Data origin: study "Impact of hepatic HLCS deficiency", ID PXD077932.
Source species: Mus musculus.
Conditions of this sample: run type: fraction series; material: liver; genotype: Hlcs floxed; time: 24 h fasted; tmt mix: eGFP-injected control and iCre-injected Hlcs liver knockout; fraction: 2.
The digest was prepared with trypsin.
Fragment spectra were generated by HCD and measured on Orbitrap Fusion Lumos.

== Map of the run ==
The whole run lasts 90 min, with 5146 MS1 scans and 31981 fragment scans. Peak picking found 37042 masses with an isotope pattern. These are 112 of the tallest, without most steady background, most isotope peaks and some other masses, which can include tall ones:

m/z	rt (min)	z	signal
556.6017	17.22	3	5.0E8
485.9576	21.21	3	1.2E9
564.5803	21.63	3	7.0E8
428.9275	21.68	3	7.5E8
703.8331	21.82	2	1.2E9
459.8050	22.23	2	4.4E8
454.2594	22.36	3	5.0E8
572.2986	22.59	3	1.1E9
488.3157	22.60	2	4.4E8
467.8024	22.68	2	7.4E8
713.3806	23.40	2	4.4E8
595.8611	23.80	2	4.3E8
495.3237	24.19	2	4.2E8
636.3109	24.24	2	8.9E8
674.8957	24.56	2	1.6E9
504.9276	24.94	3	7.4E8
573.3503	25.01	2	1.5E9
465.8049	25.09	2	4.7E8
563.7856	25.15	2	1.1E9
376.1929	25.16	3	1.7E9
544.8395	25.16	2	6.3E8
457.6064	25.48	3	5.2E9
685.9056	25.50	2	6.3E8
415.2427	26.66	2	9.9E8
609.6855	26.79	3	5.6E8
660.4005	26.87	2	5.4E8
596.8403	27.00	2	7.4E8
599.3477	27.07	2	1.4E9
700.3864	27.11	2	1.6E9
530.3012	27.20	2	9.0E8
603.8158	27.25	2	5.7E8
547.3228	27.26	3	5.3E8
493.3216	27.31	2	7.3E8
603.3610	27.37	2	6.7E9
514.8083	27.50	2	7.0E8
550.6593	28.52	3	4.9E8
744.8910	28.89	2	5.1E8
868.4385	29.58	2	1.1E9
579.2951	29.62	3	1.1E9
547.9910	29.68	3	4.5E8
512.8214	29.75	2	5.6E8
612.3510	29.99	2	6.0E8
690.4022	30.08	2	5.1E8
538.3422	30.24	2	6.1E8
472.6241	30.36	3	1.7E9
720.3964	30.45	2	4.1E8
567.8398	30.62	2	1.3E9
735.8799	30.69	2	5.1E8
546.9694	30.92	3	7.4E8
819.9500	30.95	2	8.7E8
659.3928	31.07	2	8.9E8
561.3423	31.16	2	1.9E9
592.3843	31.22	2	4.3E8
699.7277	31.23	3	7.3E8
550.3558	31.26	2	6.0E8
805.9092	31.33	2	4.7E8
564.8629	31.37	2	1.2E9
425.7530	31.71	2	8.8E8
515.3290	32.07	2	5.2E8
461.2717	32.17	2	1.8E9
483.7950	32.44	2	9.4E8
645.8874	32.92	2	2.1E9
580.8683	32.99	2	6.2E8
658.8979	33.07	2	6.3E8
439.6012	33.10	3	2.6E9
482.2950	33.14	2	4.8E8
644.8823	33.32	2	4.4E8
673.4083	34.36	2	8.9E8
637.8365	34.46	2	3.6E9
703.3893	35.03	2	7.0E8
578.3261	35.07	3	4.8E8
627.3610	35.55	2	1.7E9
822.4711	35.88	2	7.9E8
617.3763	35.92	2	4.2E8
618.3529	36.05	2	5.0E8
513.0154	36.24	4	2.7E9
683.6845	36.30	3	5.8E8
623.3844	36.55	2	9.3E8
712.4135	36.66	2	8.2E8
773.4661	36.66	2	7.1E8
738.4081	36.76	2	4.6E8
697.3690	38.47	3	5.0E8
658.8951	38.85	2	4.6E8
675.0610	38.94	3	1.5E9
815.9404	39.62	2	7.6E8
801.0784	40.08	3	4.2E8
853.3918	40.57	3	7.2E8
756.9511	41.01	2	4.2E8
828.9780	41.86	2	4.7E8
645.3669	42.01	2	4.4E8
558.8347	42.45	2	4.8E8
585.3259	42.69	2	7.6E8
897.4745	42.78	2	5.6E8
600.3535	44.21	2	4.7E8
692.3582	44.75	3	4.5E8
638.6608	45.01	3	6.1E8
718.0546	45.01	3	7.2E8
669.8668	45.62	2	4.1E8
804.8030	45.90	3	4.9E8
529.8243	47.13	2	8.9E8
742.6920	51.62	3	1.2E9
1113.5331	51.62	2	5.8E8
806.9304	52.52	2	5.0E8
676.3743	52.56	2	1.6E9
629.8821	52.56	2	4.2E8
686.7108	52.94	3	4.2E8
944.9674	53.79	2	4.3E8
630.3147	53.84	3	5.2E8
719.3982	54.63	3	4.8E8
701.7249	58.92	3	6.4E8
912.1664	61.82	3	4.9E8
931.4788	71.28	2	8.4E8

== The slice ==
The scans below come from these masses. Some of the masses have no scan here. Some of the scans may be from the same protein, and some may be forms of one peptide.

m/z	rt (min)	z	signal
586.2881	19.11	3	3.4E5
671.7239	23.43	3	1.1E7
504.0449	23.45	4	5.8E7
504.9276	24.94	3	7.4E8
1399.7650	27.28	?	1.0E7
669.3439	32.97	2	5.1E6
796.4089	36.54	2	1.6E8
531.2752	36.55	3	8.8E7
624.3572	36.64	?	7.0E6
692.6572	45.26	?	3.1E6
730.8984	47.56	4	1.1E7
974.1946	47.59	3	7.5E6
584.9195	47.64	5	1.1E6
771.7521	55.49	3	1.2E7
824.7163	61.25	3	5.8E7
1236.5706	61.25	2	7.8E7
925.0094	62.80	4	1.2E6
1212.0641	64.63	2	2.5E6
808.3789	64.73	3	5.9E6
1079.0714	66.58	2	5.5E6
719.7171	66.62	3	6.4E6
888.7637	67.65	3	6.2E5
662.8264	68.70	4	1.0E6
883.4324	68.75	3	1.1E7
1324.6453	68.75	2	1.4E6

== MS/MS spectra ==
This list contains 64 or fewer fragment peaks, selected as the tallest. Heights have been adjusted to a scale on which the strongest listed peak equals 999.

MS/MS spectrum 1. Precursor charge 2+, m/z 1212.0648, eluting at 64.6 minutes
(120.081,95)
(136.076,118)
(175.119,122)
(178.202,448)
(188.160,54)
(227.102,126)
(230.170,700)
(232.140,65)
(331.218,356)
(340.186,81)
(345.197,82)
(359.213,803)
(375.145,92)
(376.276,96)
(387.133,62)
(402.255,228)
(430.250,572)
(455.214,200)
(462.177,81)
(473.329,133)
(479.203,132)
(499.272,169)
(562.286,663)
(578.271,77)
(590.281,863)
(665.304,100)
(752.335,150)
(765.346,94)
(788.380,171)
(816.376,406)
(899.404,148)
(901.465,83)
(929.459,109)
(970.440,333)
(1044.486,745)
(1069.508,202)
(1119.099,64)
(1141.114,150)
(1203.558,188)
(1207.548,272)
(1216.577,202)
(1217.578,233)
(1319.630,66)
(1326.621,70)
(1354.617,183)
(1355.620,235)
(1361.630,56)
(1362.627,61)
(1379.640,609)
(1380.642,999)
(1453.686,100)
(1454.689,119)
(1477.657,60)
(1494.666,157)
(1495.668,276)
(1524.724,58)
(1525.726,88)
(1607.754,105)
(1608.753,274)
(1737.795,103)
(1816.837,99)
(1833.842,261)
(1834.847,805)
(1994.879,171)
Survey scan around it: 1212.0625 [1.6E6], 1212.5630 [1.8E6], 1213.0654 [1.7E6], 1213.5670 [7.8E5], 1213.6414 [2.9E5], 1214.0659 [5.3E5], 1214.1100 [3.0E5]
Match: [TMT6plex]-EAC[Carbamidomethyl]PELDYFVAFSSVSC[Carbamidomethyl]GR, secure, 99%
Peak labels: {"y12 iso1": 1380.642, "b3": 590.281, "b1": 359.213, "b7": 1044.486, "tag ion": 230.170, "a3": 562.286, "y12": 1379.640, "b2": 430.250, "b5": 816.376, "a1": 331.218, "y9": 970.440, "y13 iso1": 1495.668, "b8": 1207.548, "y16": 1833.842, "b9 iso1": 1355.620, "y11 iso1": 1217.578, "a2": 402.255, "y10": 1069.508, "y11": 1216.577, "internal-PELD": 455.214, "prec-17^2": 1203.558, "b9": 1354.617, "a5": 788.380, "y13": 1494.666, "y7": 752.335, "y8": 899.404, "y4": 479.203, "internal-PE": 227.102, "y1": 175.119, "b10 iso1": 1454.689, "Y immonium": 136.076, "b6": 929.459, "y14": 1607.754, "y6": 665.304, "b10": 1453.686, "F immonium": 120.081, "internal-PELDYF": 765.346, "y3-17": 375.145, "b11 iso1": 1525.726, "a6": 901.465, "y4-17": 462.177, "internal-PEL": 340.186, "y5": 578.271, "a9": 1326.621, "y2": 232.140, "internal-C[Carbamidomethyl]PE": 387.133, "y12-18 iso1": 1362.627, "b11": 1524.724, "y12-18": 1361.630}

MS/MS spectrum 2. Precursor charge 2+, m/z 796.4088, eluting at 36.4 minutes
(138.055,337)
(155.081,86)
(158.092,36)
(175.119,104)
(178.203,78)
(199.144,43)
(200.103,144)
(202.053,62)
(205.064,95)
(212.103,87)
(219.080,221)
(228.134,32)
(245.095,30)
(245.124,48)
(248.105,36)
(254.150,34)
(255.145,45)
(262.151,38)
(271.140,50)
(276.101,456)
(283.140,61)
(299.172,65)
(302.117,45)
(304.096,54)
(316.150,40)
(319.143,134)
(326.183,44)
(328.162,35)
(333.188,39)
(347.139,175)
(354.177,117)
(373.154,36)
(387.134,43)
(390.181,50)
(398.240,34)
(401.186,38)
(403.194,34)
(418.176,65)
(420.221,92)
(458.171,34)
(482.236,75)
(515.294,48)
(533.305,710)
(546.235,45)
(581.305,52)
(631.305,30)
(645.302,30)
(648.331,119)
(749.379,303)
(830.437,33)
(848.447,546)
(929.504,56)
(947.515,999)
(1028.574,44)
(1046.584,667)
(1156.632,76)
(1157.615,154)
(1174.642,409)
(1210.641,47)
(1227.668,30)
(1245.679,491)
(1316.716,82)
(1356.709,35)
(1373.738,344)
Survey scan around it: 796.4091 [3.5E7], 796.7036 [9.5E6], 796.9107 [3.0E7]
Match: AM[Oxidation]GAAQVVVTDLSASR, secure, 99%
Peak labels: {"y9": 947.515, "y5": 533.305, "y10": 1046.584, "y8": 848.447, "y12": 1245.679, "b3": 276.101, "y11": 1174.642, "y14": 1373.738, "y7": 749.379, "b2": 219.080, "b4": 347.139, "y11-17": 1157.615, "internal-AQ": 200.103, "a4": 319.143, "y6": 648.331, "b5-64": 354.177, "y1": 175.119, "internal-M[Oxidation]G": 205.064, "y4": 420.221, "b3-64": 212.103, "b2-64": 155.081, "y13": 1316.716, "y11-18": 1156.632, "b6-64": 482.236, "b5": 418.176, "internal-AQV": 299.172, "b4-64": 283.140, "y9-18": 929.504, "b7-64": 581.305, "a5": 390.181, "internal-AAQ": 271.140, "y5-18": 515.294, "y2-17": 245.124, "b6": 546.235, "y10-18": 1028.574, "internal-VV": 199.144, "internal-VTD": 316.150, "y3": 333.188, "y2": 262.151, "a3": 248.105, "y1-17": 158.092, "internal-GAAQ": 328.162, "y14-17": 1356.709, "internal-AQVV": 398.240, "y4-17": 403.194, "y8-18": 830.437, "internal-QV": 228.134, "y6-17": 631.305, "y12-18": 1227.668, "b7": 645.302}

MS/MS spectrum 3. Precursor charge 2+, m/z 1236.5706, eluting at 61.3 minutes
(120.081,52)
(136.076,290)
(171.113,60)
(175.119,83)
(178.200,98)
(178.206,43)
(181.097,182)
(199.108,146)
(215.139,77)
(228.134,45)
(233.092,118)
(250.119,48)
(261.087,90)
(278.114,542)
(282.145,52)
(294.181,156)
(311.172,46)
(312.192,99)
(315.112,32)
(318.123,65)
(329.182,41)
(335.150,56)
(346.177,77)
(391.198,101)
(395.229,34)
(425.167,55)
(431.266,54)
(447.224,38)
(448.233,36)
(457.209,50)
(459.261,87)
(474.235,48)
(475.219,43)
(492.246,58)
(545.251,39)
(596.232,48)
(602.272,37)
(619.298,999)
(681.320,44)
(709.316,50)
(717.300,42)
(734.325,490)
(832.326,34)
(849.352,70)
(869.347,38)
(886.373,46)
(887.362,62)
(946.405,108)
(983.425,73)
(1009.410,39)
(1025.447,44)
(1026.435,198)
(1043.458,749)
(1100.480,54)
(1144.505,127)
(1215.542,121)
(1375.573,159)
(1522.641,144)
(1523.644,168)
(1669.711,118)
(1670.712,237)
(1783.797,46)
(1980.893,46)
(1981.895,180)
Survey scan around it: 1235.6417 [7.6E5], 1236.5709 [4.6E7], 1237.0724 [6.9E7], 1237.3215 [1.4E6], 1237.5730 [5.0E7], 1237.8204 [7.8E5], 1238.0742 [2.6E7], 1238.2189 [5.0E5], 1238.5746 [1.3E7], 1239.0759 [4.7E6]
Match: YNLTPTIFFC[Carbamidomethyl]ATPPDDGNLC[Carbamidomethyl]R, secure, 99%
Peak labels: {"y5": 619.298, "y9": 1043.458, "b2": 278.114, "y6": 734.325, "Y immonium": 136.076, "y9-17": 1026.435, "internal-TP-18": 181.097, "y13 iso1": 1523.644, "y12": 1375.573, "internal-LTP-18": 294.181, "internal-TP": 199.108, "y13": 1522.641, "y10": 1144.505, "y11": 1215.542, "y14": 1669.711, "y8": 946.405, "b3": 391.198, "internal-LTP": 312.192, "b2-17": 261.087, "internal-PTIF": 459.261, "y1": 175.119, "internal-LT": 215.139, "y7": 849.352, "y2-17": 318.123, "internal-TP-28": 171.113, "b4": 492.246, "y2": 335.150, "internal-PPDD": 425.167, "F immonium": 120.081, "internal-PPDDGN": 596.232, "b4-18": 474.235, "a2": 250.119, "internal-NLT-18": 311.172, "y17": 1980.893, "internal-NL": 228.134, "y9-18": 1025.447, "b4-17": 475.219, "y6-17": 717.300, "internal-NLT": 329.182, "y4-17": 545.251, "y5-17": 602.272, "y3": 448.233, "y7-17": 832.326}

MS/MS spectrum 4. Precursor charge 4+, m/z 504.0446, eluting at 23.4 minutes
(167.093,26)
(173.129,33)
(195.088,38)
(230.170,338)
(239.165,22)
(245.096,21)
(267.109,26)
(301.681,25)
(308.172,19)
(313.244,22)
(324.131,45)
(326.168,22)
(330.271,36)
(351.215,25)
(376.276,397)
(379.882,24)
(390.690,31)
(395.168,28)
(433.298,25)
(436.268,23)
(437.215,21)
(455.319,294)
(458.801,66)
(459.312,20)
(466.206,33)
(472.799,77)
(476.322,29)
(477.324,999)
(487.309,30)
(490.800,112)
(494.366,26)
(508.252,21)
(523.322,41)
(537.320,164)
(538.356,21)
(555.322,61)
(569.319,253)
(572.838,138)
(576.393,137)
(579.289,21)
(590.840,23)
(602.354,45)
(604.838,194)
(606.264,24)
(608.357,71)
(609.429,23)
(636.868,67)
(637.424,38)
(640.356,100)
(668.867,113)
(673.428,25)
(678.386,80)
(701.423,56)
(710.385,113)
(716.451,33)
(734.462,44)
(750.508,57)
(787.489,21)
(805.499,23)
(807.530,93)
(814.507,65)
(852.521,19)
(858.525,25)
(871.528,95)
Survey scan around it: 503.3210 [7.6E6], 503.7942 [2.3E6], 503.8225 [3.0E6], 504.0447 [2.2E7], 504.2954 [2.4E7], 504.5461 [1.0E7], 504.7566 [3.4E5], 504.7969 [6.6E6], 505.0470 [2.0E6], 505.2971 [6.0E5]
Match: K[TMT6plex]PM[Oxidation]VLGHEAAGTVTK[TMT6plex], probable, 95%
Peak labels: {"y2": 477.324, "y1": 376.276, "tag ion": 230.170, "b2": 455.319, "b8^2": 569.319, "b9^2": 604.838, "y3": 576.393, "b11^2": 668.867, "b12-18^2": 710.385, "b10^2": 640.356, "b6": 871.528, "b6-64": 807.530, "b5": 814.507, "b5-64": 750.508, "b4": 701.423, "internal-GHE": 324.131, "b3": 602.354, "y5": 734.462, "internal-GH": 195.088, "b4-64": 637.424, "a1": 330.271, "y5-18": 716.451, "internal-GHEA": 395.168, "internal-GH-28": 167.093, "internal-HE": 267.109, "a4": 673.428, "b4^2": 351.215, "y7-18": 858.525, "b3^2": 301.681, "b8^3": 379.882, "b6^2": 436.268, "y6": 805.499, "y2^2": 239.165, "internal-LGHE": 437.215, "b3-64": 538.356, "internal-PM[Oxidation]": 245.096, "y6-18": 787.489, "y2-18": 459.312, "internal-LGH": 308.172}

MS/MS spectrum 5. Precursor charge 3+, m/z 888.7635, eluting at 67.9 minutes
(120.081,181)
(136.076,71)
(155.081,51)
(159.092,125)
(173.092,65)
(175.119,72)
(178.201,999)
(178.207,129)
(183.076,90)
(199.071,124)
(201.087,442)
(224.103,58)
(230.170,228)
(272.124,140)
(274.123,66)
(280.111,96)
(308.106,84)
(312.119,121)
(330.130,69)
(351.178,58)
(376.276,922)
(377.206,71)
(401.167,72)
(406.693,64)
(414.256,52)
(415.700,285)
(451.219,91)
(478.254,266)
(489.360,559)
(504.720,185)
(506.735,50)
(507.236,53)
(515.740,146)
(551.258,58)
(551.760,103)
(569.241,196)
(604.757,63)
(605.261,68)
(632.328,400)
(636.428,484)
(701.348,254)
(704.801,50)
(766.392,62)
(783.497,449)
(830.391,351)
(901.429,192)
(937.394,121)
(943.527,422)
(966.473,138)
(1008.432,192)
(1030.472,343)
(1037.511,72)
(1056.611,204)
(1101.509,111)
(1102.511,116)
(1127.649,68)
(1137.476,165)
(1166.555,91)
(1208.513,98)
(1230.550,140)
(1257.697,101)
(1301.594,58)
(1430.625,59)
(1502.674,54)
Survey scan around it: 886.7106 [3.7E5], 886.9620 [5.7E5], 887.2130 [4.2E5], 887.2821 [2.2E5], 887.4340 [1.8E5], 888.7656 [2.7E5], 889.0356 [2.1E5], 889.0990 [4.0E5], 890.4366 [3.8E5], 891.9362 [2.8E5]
Match: [TMT6plex]-M[Oxidation]TP[Oxidation]GC[Carbamidomethyl]EAEAEAEALC[Carbamidomethyl]FFIK[TMT6plex], uncertain, 45%
Peak labels: {"y1": 376.276, "y2": 489.360, "y3": 636.428, "y4": 783.497, "y5": 943.527, "b2": 478.254, "tag ion": 230.170, "y6": 1056.611, "b7": 1008.432, "F immonium": 120.081, "b8": 1137.476, "internal-TP[Oxidation]G": 272.124, "internal-EAE-18": 312.119, "b6": 937.394, "b9": 1208.513, "internal-EAEA": 401.167, "b1": 377.206, "internal-EAE": 330.130, "y7": 1127.649, "b2-64": 414.256}

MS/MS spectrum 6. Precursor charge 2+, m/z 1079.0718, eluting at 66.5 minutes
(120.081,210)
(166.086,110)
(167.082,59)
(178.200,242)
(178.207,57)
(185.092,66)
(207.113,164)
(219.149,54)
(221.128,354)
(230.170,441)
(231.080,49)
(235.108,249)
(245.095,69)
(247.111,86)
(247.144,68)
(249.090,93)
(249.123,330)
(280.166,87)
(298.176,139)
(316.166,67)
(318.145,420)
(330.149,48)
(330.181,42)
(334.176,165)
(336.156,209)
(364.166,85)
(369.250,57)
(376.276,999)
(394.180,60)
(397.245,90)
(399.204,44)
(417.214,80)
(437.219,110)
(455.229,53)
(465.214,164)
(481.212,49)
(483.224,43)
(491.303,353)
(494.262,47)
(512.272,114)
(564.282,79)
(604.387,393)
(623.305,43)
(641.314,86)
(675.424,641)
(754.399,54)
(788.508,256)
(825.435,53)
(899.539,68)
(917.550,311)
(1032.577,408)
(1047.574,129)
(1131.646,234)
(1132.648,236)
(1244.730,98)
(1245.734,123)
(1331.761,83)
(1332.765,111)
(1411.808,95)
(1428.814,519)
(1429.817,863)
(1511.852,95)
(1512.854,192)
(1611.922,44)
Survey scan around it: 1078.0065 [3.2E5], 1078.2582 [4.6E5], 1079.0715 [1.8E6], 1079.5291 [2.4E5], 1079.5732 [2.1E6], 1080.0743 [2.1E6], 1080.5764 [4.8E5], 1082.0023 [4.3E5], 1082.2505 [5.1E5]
Match: TFSFVM[Oxidation]PSLVDEIALDK[TMT6plex], secure, 99%
Peak labels: {"y1": 376.276, "y11 iso1": 1429.817, "y4": 675.424, "y11": 1428.814, "tag ion": 230.170, "b3-18": 318.145, "y7": 1032.577, "y3": 604.387, "a2": 221.128, "y2": 491.303, "b2": 249.123, "y6": 917.550, "y5": 788.508, "internal-FS": 235.108, "y8 iso1": 1132.648, "y8": 1131.646, "F immonium": 120.081, "b3": 336.156, "internal-SFV": 334.176, "b4-18": 465.214, "internal-FS-28": 207.113, "internal-PSL": 298.176, "y9 iso1": 1245.734, "internal-PSLVD": 512.272, "y10 iso1": 1332.765, "y9": 1244.730, "y12-64": 1511.852, "internal-PSLV": 397.245, "internal-PSL-18": 280.166, "internal-VM[Oxidation]": 247.111, "internal-PSLVDE": 641.314, "y10": 1331.761, "b5-18": 564.282, "internal-M[Oxidation]P": 245.095, "y6-18": 899.539, "internal-FV": 247.144, "internal-SFV-18": 316.166, "internal-PS": 185.092, "internal-FVM[Oxidation]": 394.180, "internal-PS-18": 167.082, "internal-FV-28": 219.149, "a4": 455.229, "internal-SFVM[Oxidation]": 481.212, "b4": 483.224}

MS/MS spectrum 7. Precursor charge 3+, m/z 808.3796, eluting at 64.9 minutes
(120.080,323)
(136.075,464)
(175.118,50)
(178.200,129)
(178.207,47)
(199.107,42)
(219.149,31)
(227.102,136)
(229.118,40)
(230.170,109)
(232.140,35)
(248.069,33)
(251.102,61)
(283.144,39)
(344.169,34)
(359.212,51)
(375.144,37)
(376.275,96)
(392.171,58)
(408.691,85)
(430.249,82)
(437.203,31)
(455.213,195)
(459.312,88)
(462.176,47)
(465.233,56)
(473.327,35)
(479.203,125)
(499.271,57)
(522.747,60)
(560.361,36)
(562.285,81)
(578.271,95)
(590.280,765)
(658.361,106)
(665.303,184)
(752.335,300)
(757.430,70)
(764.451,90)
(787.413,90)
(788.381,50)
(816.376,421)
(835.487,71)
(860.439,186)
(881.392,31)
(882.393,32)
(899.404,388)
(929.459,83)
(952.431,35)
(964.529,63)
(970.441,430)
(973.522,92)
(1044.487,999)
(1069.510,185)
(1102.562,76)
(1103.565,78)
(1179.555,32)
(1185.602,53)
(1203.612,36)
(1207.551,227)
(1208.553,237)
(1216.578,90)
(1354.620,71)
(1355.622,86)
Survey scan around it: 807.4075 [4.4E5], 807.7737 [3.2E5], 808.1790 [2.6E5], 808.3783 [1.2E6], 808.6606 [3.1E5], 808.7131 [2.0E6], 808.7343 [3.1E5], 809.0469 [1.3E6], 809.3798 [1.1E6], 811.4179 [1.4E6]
The same neutral mass as scan 1, at another charge and at about the same time. The peaks in common include that scan's y4, y5, y6, y7, y8, y9, y10 and y11.
Match: [TMT6plex]-EAC[Carbamidomethyl]PELDYFVAFSSVSC[Carbamidomethyl]GR, secure, 99%
Peak labels: {"b7": 1044.487, "b3": 590.280, "Y immonium": 136.075, "y9": 970.441, "b5": 816.376, "y8": 899.404, "F immonium": 120.080, "y7": 752.335, "b8 iso1": 1208.553, "b8": 1207.551, "internal-PELD": 455.213, "y10": 1069.510, "y6": 665.303, "internal-PE": 227.102, "y4": 479.203, "tag ion": 230.170, "y5": 578.271, "y11": 1216.578, "b9 iso1": 1355.622, "b6": 929.459, "b2": 430.249, "a3": 562.285, "b9": 1354.620, "y3": 392.171, "b1": 359.212, "a5": 788.381, "y1": 175.118, "y4-17": 462.176, "internal-PE-28": 199.107, "internal-LD": 229.118, "y3-17": 375.144, "y2": 232.140, "y9-18": 952.431, "internal-SC[Carbamidomethyl]": 248.069, "a8": 1179.555, "y8-18 iso1": 882.393, "y8-18": 881.392}

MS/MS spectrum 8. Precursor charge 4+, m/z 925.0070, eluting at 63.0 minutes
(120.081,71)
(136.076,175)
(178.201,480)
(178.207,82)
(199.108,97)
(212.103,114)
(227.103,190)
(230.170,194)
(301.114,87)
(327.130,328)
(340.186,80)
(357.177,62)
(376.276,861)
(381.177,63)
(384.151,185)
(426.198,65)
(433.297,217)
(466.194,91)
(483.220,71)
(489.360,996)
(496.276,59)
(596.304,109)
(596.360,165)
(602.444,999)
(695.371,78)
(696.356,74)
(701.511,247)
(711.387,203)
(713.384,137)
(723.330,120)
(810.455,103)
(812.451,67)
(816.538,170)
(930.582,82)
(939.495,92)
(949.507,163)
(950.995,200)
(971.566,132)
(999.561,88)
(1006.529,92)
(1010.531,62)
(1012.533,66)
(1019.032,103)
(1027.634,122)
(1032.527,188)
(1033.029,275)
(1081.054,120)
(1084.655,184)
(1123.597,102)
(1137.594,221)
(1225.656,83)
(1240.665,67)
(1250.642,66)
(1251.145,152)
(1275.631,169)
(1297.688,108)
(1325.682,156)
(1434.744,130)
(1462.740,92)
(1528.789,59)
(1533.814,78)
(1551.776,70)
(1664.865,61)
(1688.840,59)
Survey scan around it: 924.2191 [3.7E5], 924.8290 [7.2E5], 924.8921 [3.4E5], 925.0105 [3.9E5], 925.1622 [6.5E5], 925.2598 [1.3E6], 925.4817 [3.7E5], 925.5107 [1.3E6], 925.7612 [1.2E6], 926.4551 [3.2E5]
Match: GENLSLVVHGPGDIRLENYPIPELGPNDVLLK[TMT6plex], secure, 99%
Peak labels: {"y3": 602.444, "y2": 489.360, "y1": 376.276, "internal-PND": 327.130, "b19^2 iso1": 1033.029, "y4": 701.511, "b21^2": 1137.594, "b18^2": 950.995, "tag ion": 230.170, "internal-PE": 227.103, "b19^2": 1032.527, "internal-GPND": 384.151, "y8": 1084.655, "Y immonium": 136.076, "y5": 816.538, "b13": 1275.631, "b9": 949.507, "b23^2 iso1": 1251.145, "b7": 713.384, "y7": 1027.634, "b20^2": 1081.054, "internal-PN": 212.103, "b6-18": 596.304, "internal-PE-28": 199.108, "b10": 1006.529, "b3": 301.114, "y6": 930.582, "internal-IPE": 340.186, "b7-18": 695.371, "b7-17": 696.356, "b5-18": 483.220, "b8": 812.451, "b23^2": 1250.642, "internal-PNDV": 426.198, "internal-ENL": 357.177}

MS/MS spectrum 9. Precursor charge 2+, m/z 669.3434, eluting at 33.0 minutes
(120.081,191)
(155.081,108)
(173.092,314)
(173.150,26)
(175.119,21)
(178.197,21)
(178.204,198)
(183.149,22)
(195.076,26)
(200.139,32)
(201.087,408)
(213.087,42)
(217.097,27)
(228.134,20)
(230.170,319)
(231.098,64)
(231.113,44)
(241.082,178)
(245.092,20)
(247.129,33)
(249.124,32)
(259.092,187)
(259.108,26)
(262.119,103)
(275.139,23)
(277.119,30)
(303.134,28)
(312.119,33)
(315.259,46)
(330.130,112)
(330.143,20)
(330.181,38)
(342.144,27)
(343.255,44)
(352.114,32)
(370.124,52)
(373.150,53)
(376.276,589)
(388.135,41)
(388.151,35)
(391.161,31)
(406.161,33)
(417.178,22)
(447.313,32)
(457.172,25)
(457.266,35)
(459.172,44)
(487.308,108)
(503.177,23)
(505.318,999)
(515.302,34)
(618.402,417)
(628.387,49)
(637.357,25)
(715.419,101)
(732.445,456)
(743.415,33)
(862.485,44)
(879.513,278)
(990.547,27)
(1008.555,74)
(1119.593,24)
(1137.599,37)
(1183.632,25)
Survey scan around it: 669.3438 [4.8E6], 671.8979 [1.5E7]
Match: AEEEFNIEK[TMT6plex], secure, 99%
Peak labels: {"y2": 505.318, "y1": 376.276, "y4": 732.445, "y3": 618.402, "b2": 201.087, "tag ion": 230.170, "a2": 173.092, "y5": 879.513, "F immonium": 120.081, "internal-EE": 259.092, "internal-EE-18": 241.082, "b3": 330.130, "y2-18": 487.308, "internal-FN": 262.119, "y4-17": 715.419, "y6": 1008.555, "internal-EE-28": 231.098, "internal-EFN-18": 373.150, "internal-EEE-18": 370.124, "b4": 459.172, "y5-17": 862.485, "internal-EEE": 388.135, "y7": 1137.599, "internal-EEF-18": 388.151, "b3-18": 312.119, "internal-EEF": 406.161, "internal-EF-28": 249.124, "internal-NI-28": 200.139, "internal-EFN": 391.161, "internal-EF": 277.119, "y6-18": 990.547, "internal-EF-18": 259.108, "y7-18": 1119.593, "internal-NI": 228.134}

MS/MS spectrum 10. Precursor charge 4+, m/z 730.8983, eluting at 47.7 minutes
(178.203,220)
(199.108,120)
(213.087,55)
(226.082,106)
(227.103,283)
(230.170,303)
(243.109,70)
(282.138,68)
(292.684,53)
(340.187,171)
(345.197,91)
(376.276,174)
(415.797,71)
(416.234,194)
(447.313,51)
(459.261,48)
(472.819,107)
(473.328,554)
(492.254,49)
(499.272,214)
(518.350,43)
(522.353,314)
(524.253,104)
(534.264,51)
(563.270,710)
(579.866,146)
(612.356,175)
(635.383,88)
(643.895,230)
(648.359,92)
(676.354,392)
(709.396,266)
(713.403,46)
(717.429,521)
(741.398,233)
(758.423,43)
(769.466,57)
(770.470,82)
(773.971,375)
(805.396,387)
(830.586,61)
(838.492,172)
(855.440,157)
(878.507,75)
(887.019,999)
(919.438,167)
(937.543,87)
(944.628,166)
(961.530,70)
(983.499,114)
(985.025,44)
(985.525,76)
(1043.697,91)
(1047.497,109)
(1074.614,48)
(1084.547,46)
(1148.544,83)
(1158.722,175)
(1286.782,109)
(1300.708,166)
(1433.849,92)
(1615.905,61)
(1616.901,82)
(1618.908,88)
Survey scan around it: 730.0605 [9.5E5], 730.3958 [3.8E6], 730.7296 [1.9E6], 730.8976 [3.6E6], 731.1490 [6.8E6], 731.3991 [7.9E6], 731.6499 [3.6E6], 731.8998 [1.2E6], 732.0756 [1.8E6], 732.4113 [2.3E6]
Match: [TMT6plex]-DAM[Oxidation]LENQTPELFQDVNK[TMT6plex]PK[TMT6plex], secure, 99%
Peak labels: {"y11^2": 887.019, "b3": 563.270, "y2": 473.328, "y8^2": 717.429, "b4": 676.354, "b5": 805.396, "y9^2": 773.971, "y5^2": 522.353, "tag ion": 230.170, "internal-PE": 227.103, "b5-64": 741.398, "y7^2": 643.895, "b3-64": 499.272, "b2": 416.234, "b4-64": 612.356, "y6": 1158.722, "y1": 376.276, "y10^2": 838.492, "internal-PEL": 340.187, "b6": 919.438, "y4": 944.628, "b6-64": 855.440, "y6^2": 579.866, "internal-TP": 199.108, "b7-64": 983.499, "b7": 1047.497, "y7": 1286.782, "y4^2": 472.819, "a4": 648.359, "y8": 1433.849, "y5": 1043.697, "b1": 345.197, "y7-17^2": 635.383, "y12^2": 937.543, "b8": 1148.544, "y11-17^2": 878.507, "y3^2": 415.797, "internal-NQ": 243.109, "y3": 830.586, "b8-64": 1084.547}

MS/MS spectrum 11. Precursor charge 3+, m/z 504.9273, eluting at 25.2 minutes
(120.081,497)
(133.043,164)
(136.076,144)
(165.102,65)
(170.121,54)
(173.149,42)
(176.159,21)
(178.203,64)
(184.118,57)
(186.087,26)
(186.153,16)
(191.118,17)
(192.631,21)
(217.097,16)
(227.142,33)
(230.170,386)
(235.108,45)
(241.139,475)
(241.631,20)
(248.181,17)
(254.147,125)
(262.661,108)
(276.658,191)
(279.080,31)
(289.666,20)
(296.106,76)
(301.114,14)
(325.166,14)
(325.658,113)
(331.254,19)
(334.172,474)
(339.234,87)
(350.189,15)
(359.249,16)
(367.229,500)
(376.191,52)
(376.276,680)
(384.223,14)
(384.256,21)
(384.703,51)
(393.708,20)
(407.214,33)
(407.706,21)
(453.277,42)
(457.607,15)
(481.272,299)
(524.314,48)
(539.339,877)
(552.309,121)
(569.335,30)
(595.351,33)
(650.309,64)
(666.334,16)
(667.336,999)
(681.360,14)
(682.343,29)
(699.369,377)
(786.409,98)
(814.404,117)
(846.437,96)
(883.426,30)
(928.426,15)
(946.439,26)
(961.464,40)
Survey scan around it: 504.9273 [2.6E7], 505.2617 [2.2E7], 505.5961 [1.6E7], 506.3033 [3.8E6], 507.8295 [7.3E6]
Match: [TMT6plex]-HNADFC[Carbamidomethyl]YK[TMT6plex], secure, 99%
Peak labels: {"b4": 667.336, "y2": 539.339, "y1": 376.276, "b1": 367.229, "F immonium": 120.081, "b2^2": 241.139, "b4^2": 334.172, "tag ion": 230.170, "y3": 699.369, "b2": 481.272, "b3^2": 276.658, "C(cam) immonium": 133.043, "Y immonium": 136.076, "b3": 552.309, "b5": 814.404, "b4-17^2": 325.658, "a5": 786.409, "y4": 846.437, "a1": 339.234, "b4-17": 650.309, "b1^2": 184.118, "a3": 524.314, "a2": 453.277, "y5": 961.464, "y3-17": 682.343, "internal-NA": 186.087, "b5^2": 407.706, "y1-17": 359.249, "y3^2": 350.189, "internal-NAD": 301.114, "b4-18^2": 325.166, "y3-18": 681.360}

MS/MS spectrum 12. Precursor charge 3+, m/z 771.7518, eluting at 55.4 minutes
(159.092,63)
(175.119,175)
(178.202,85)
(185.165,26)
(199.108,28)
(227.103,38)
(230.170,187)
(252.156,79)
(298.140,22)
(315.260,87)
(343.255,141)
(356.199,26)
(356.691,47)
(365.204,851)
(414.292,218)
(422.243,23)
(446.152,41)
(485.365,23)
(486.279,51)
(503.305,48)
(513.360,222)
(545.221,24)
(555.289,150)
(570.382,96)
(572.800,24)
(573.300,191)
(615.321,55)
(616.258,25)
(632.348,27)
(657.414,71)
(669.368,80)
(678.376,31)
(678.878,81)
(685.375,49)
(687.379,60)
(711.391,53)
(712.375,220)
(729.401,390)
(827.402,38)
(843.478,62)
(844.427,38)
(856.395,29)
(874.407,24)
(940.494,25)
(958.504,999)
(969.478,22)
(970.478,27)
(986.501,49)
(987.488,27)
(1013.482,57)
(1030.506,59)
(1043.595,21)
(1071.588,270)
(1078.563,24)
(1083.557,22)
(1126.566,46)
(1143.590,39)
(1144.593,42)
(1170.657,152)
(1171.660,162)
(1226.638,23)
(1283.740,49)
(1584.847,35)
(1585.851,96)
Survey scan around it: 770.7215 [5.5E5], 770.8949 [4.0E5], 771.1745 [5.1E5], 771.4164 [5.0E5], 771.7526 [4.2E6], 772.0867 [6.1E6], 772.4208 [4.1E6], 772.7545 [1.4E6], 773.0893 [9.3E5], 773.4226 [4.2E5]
Match: [TMT6plex]-IAVGSDADIVIWDPEATRR, secure, 99%
Peak labels: {"b8": 958.504, "y6^2": 365.204, "y6": 729.401, "b9": 1071.588, "b3": 513.360, "y6-17": 712.375, "b2": 414.292, "tag ion": 230.170, "y1": 175.119, "b10 iso1": 1171.660, "b10": 1170.657, "internal-PEATR": 555.289, "b1": 343.255, "b4": 570.382, "a1": 315.260, "y11-18^2": 669.368, "y4^2": 252.156, "b5": 657.414, "W immonium": 159.092, "b7": 843.478, "y8": 1030.506, "y8-17": 1013.482, "y5-17": 615.321, "y6-18": 711.391, "y4-17": 486.279, "b11": 1283.740, "y4": 503.305, "y6-17^2": 356.691, "y9-17": 1126.566, "y9 iso1": 1144.593, "y9": 1143.590, "y7-17": 827.402, "y7": 844.427, "internal-PE": 227.103, "b13": 1584.847, "y11^2": 678.376, "internal-PE-28": 199.108, "y5": 632.348, "y6-18^2": 356.199, "b8-18": 940.494, "a3": 485.365, "internal-PEA": 298.140, "a9": 1043.595}

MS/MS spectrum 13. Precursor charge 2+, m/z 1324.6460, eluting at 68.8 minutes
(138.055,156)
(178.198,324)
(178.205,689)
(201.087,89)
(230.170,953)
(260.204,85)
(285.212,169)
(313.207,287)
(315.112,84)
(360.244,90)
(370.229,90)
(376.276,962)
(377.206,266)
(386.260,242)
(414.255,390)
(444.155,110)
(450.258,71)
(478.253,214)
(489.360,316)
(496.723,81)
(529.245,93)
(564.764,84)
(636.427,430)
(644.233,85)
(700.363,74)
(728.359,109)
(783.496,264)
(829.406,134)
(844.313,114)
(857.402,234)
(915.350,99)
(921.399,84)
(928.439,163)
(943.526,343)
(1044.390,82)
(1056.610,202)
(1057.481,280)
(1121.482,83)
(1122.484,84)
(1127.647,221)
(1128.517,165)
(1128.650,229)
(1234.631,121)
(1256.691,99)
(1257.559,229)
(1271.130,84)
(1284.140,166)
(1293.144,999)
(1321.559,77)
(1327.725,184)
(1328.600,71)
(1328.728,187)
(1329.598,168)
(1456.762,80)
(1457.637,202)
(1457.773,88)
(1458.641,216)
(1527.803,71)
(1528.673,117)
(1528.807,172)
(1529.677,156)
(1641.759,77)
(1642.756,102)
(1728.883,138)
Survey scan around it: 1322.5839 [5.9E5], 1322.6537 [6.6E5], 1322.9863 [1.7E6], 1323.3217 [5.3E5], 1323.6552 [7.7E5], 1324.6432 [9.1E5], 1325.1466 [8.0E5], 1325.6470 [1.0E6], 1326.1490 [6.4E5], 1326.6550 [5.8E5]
Match: [TMT6plex]-M[Oxidation]TPGC[Carbamidomethyl]EAEAEAEALC[Carbamidomethyl]FFIK[TMT6plex], secure, 99%
Peak labels: {"y1": 376.276, "tag ion": 230.170, "y3": 636.427, "b2-64": 414.255, "y5": 943.526, "y2": 489.360, "b8-64": 1057.481, "b1": 377.206, "y4": 783.496, "b6-64": 857.402, "y7 iso1": 1128.650, "b10-64": 1257.559, "y7": 1127.647, "b12-64 iso1": 1458.641, "b2": 478.253, "b12-64": 1457.637, "y6": 1056.610, "y9 iso1": 1328.728, "y9": 1327.725, "b9-64": 1128.517, "b7-64": 928.439, "b13-64 iso1": 1529.677, "b13-64": 1528.673, "internal-PGC[Carbamidomethyl]E": 444.155, "b5-64": 728.359, "b14-64 iso1": 1642.756, "y8": 1256.691, "y10 iso1": 1457.773, "internal-PGC[Carbamidomethyl]EAE": 644.233, "internal-PGC[Carbamidomethyl]": 315.112, "b8 iso1": 1122.484, "b6": 921.399, "b8": 1121.482, "y10": 1456.762, "b14-64": 1641.759, "b10": 1321.559, "y11": 1527.803, "b11-64": 1328.600, "a2": 450.258}

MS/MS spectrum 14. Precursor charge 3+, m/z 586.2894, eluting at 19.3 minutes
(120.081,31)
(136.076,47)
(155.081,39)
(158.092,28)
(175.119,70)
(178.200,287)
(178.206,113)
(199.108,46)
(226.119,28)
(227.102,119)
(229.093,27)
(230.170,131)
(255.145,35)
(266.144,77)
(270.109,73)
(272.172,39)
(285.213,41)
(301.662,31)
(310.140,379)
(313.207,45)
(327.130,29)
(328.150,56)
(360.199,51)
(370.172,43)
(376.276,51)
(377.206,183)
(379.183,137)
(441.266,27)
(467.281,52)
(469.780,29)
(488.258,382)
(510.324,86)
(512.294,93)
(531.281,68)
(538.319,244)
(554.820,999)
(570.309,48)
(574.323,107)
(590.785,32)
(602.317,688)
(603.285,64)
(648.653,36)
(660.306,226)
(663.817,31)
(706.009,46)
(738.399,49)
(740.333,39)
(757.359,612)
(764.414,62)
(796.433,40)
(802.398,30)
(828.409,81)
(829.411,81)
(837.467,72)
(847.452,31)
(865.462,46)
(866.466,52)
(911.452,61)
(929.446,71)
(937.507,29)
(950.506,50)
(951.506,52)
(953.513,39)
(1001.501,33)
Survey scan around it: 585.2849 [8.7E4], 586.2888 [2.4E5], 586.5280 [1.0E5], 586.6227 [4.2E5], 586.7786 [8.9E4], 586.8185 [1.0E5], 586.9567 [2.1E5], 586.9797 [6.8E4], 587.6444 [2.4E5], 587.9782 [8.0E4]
Match: [TMT6plex]-M[Oxidation]PGAPETAPGDGAGAGR, secure, 99%
Peak labels: {"b4": 602.317, "y9": 757.359, "y6": 488.258, "internal-PET-18": 310.140, "b4-64": 538.319, "y8": 660.306, "b1": 377.206, "y9^2": 379.183, "tag ion": 230.170, "a4": 574.323, "b6 iso1": 829.411, "b6": 828.409, "internal-PGD": 270.109, "y1": 175.119, "b3": 531.281, "y7": 603.285, "b6-64": 764.414, "b7-18": 911.452, "internal-PET": 328.150, "b3-64": 467.281, "y4": 360.199, "b7-64": 865.462, "y9-17": 740.333, "internal-PGDG": 327.130, "y1-17": 158.092, "internal-PGA": 226.119}

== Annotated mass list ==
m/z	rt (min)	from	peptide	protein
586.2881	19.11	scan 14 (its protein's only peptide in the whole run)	[TMT6plex]-M[Oxidation]PGAPETAPGDGAGAGR	Rock2 (rests on one peptide)
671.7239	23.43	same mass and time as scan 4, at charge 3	K[TMT6plex]PM[Oxidation]VLGHEAAGTVTK[TMT6plex]	Sord
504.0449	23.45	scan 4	K[TMT6plex]PM[Oxidation]VLGHEAAGTVTK[TMT6plex]	Sord
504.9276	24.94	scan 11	[TMT6plex]-HNADFC[Carbamidomethyl]YK[TMT6plex]	Sord
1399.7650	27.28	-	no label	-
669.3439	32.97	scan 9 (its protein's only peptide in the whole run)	AEEEFNIEK[TMT6plex]	Atp6v1e1 (or a close relative) (rests on one peptide)
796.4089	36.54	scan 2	AM[Oxidation]GAAQVVVTDLSASR	Sord
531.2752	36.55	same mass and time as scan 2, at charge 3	AM[Oxidation]GAAQVVVTDLSASR	Sord
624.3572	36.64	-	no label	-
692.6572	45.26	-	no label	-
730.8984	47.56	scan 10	[TMT6plex]-DAM[Oxidation]LENQTPELFQDVNK[TMT6plex]PK[TMT6plex]	Fasn
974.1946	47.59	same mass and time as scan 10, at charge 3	[TMT6plex]-DAM[Oxidation]LENQTPELFQDVNK[TMT6plex]PK[TMT6plex]	Fasn
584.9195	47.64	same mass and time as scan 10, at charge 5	[TMT6plex]-DAM[Oxidation]LENQTPELFQDVNK[TMT6plex]PK[TMT6plex]	Fasn
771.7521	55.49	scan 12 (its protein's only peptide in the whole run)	[TMT6plex]-IAVGSDADIVIWDPEATRR	Dpys (rests on one peptide)
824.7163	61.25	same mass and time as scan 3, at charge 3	YNLTPTIFFC[Carbamidomethyl]ATPPDDGNLC[Carbamidomethyl]R	Sord
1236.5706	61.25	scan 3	YNLTPTIFFC[Carbamidomethyl]ATPPDDGNLC[Carbamidomethyl]R	Sord
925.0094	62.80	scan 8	GENLSLVVHGPGDIRLENYPIPELGPNDVLLK[TMT6plex]	Sord
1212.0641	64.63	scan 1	[TMT6plex]-EAC[Carbamidomethyl]PELDYFVAFSSVSC[Carbamidomethyl]GR	Fasn
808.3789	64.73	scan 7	[TMT6plex]-EAC[Carbamidomethyl]PELDYFVAFSSVSC[Carbamidomethyl]GR	Fasn
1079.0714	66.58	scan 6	TFSFVM[Oxidation]PSLVDEIALDK[TMT6plex]	Slc37a4
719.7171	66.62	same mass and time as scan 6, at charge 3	TFSFVM[Oxidation]PSLVDEIALDK[TMT6plex]	Slc37a4
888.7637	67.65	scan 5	[TMT6plex]-M[Oxidation]TP[Oxidation]GC[Carbamidomethyl]EAEAEAEALC[Carbamidomethyl]FFIK[TMT6plex] (only a guess)	Fasn, if the peptide is right
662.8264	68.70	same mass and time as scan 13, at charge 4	[TMT6plex]-M[Oxidation]TPGC[Carbamidomethyl]EAEAEAEALC[Carbamidomethyl]FFIK[TMT6plex]	Fasn
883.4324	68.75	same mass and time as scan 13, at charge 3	[TMT6plex]-M[Oxidation]TPGC[Carbamidomethyl]EAEAEAEALC[Carbamidomethyl]FFIK[TMT6plex]	Fasn
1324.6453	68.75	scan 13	[TMT6plex]-M[Oxidation]TPGC[Carbamidomethyl]EAEAEAEALC[Carbamidomethyl]FFIK[TMT6plex]	Fasn

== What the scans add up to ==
- Scans 1, 7, 10 and 13: 3 peptides of Fatty acid synthase (Fasn, P19096). These scans cover residues 1970-1988, 2001-2019 and 2348-2366 of its 2504 residues. Scan 5 may belong here too.
- Scans 2, 3, 4, 8 and 11: 5 peptides of Sorbitol dehydrogenase (Sord, Q64442). These scans cover residues 7-38, 64-78, 111-131, 135-142 and 194-209 of its 357 residues.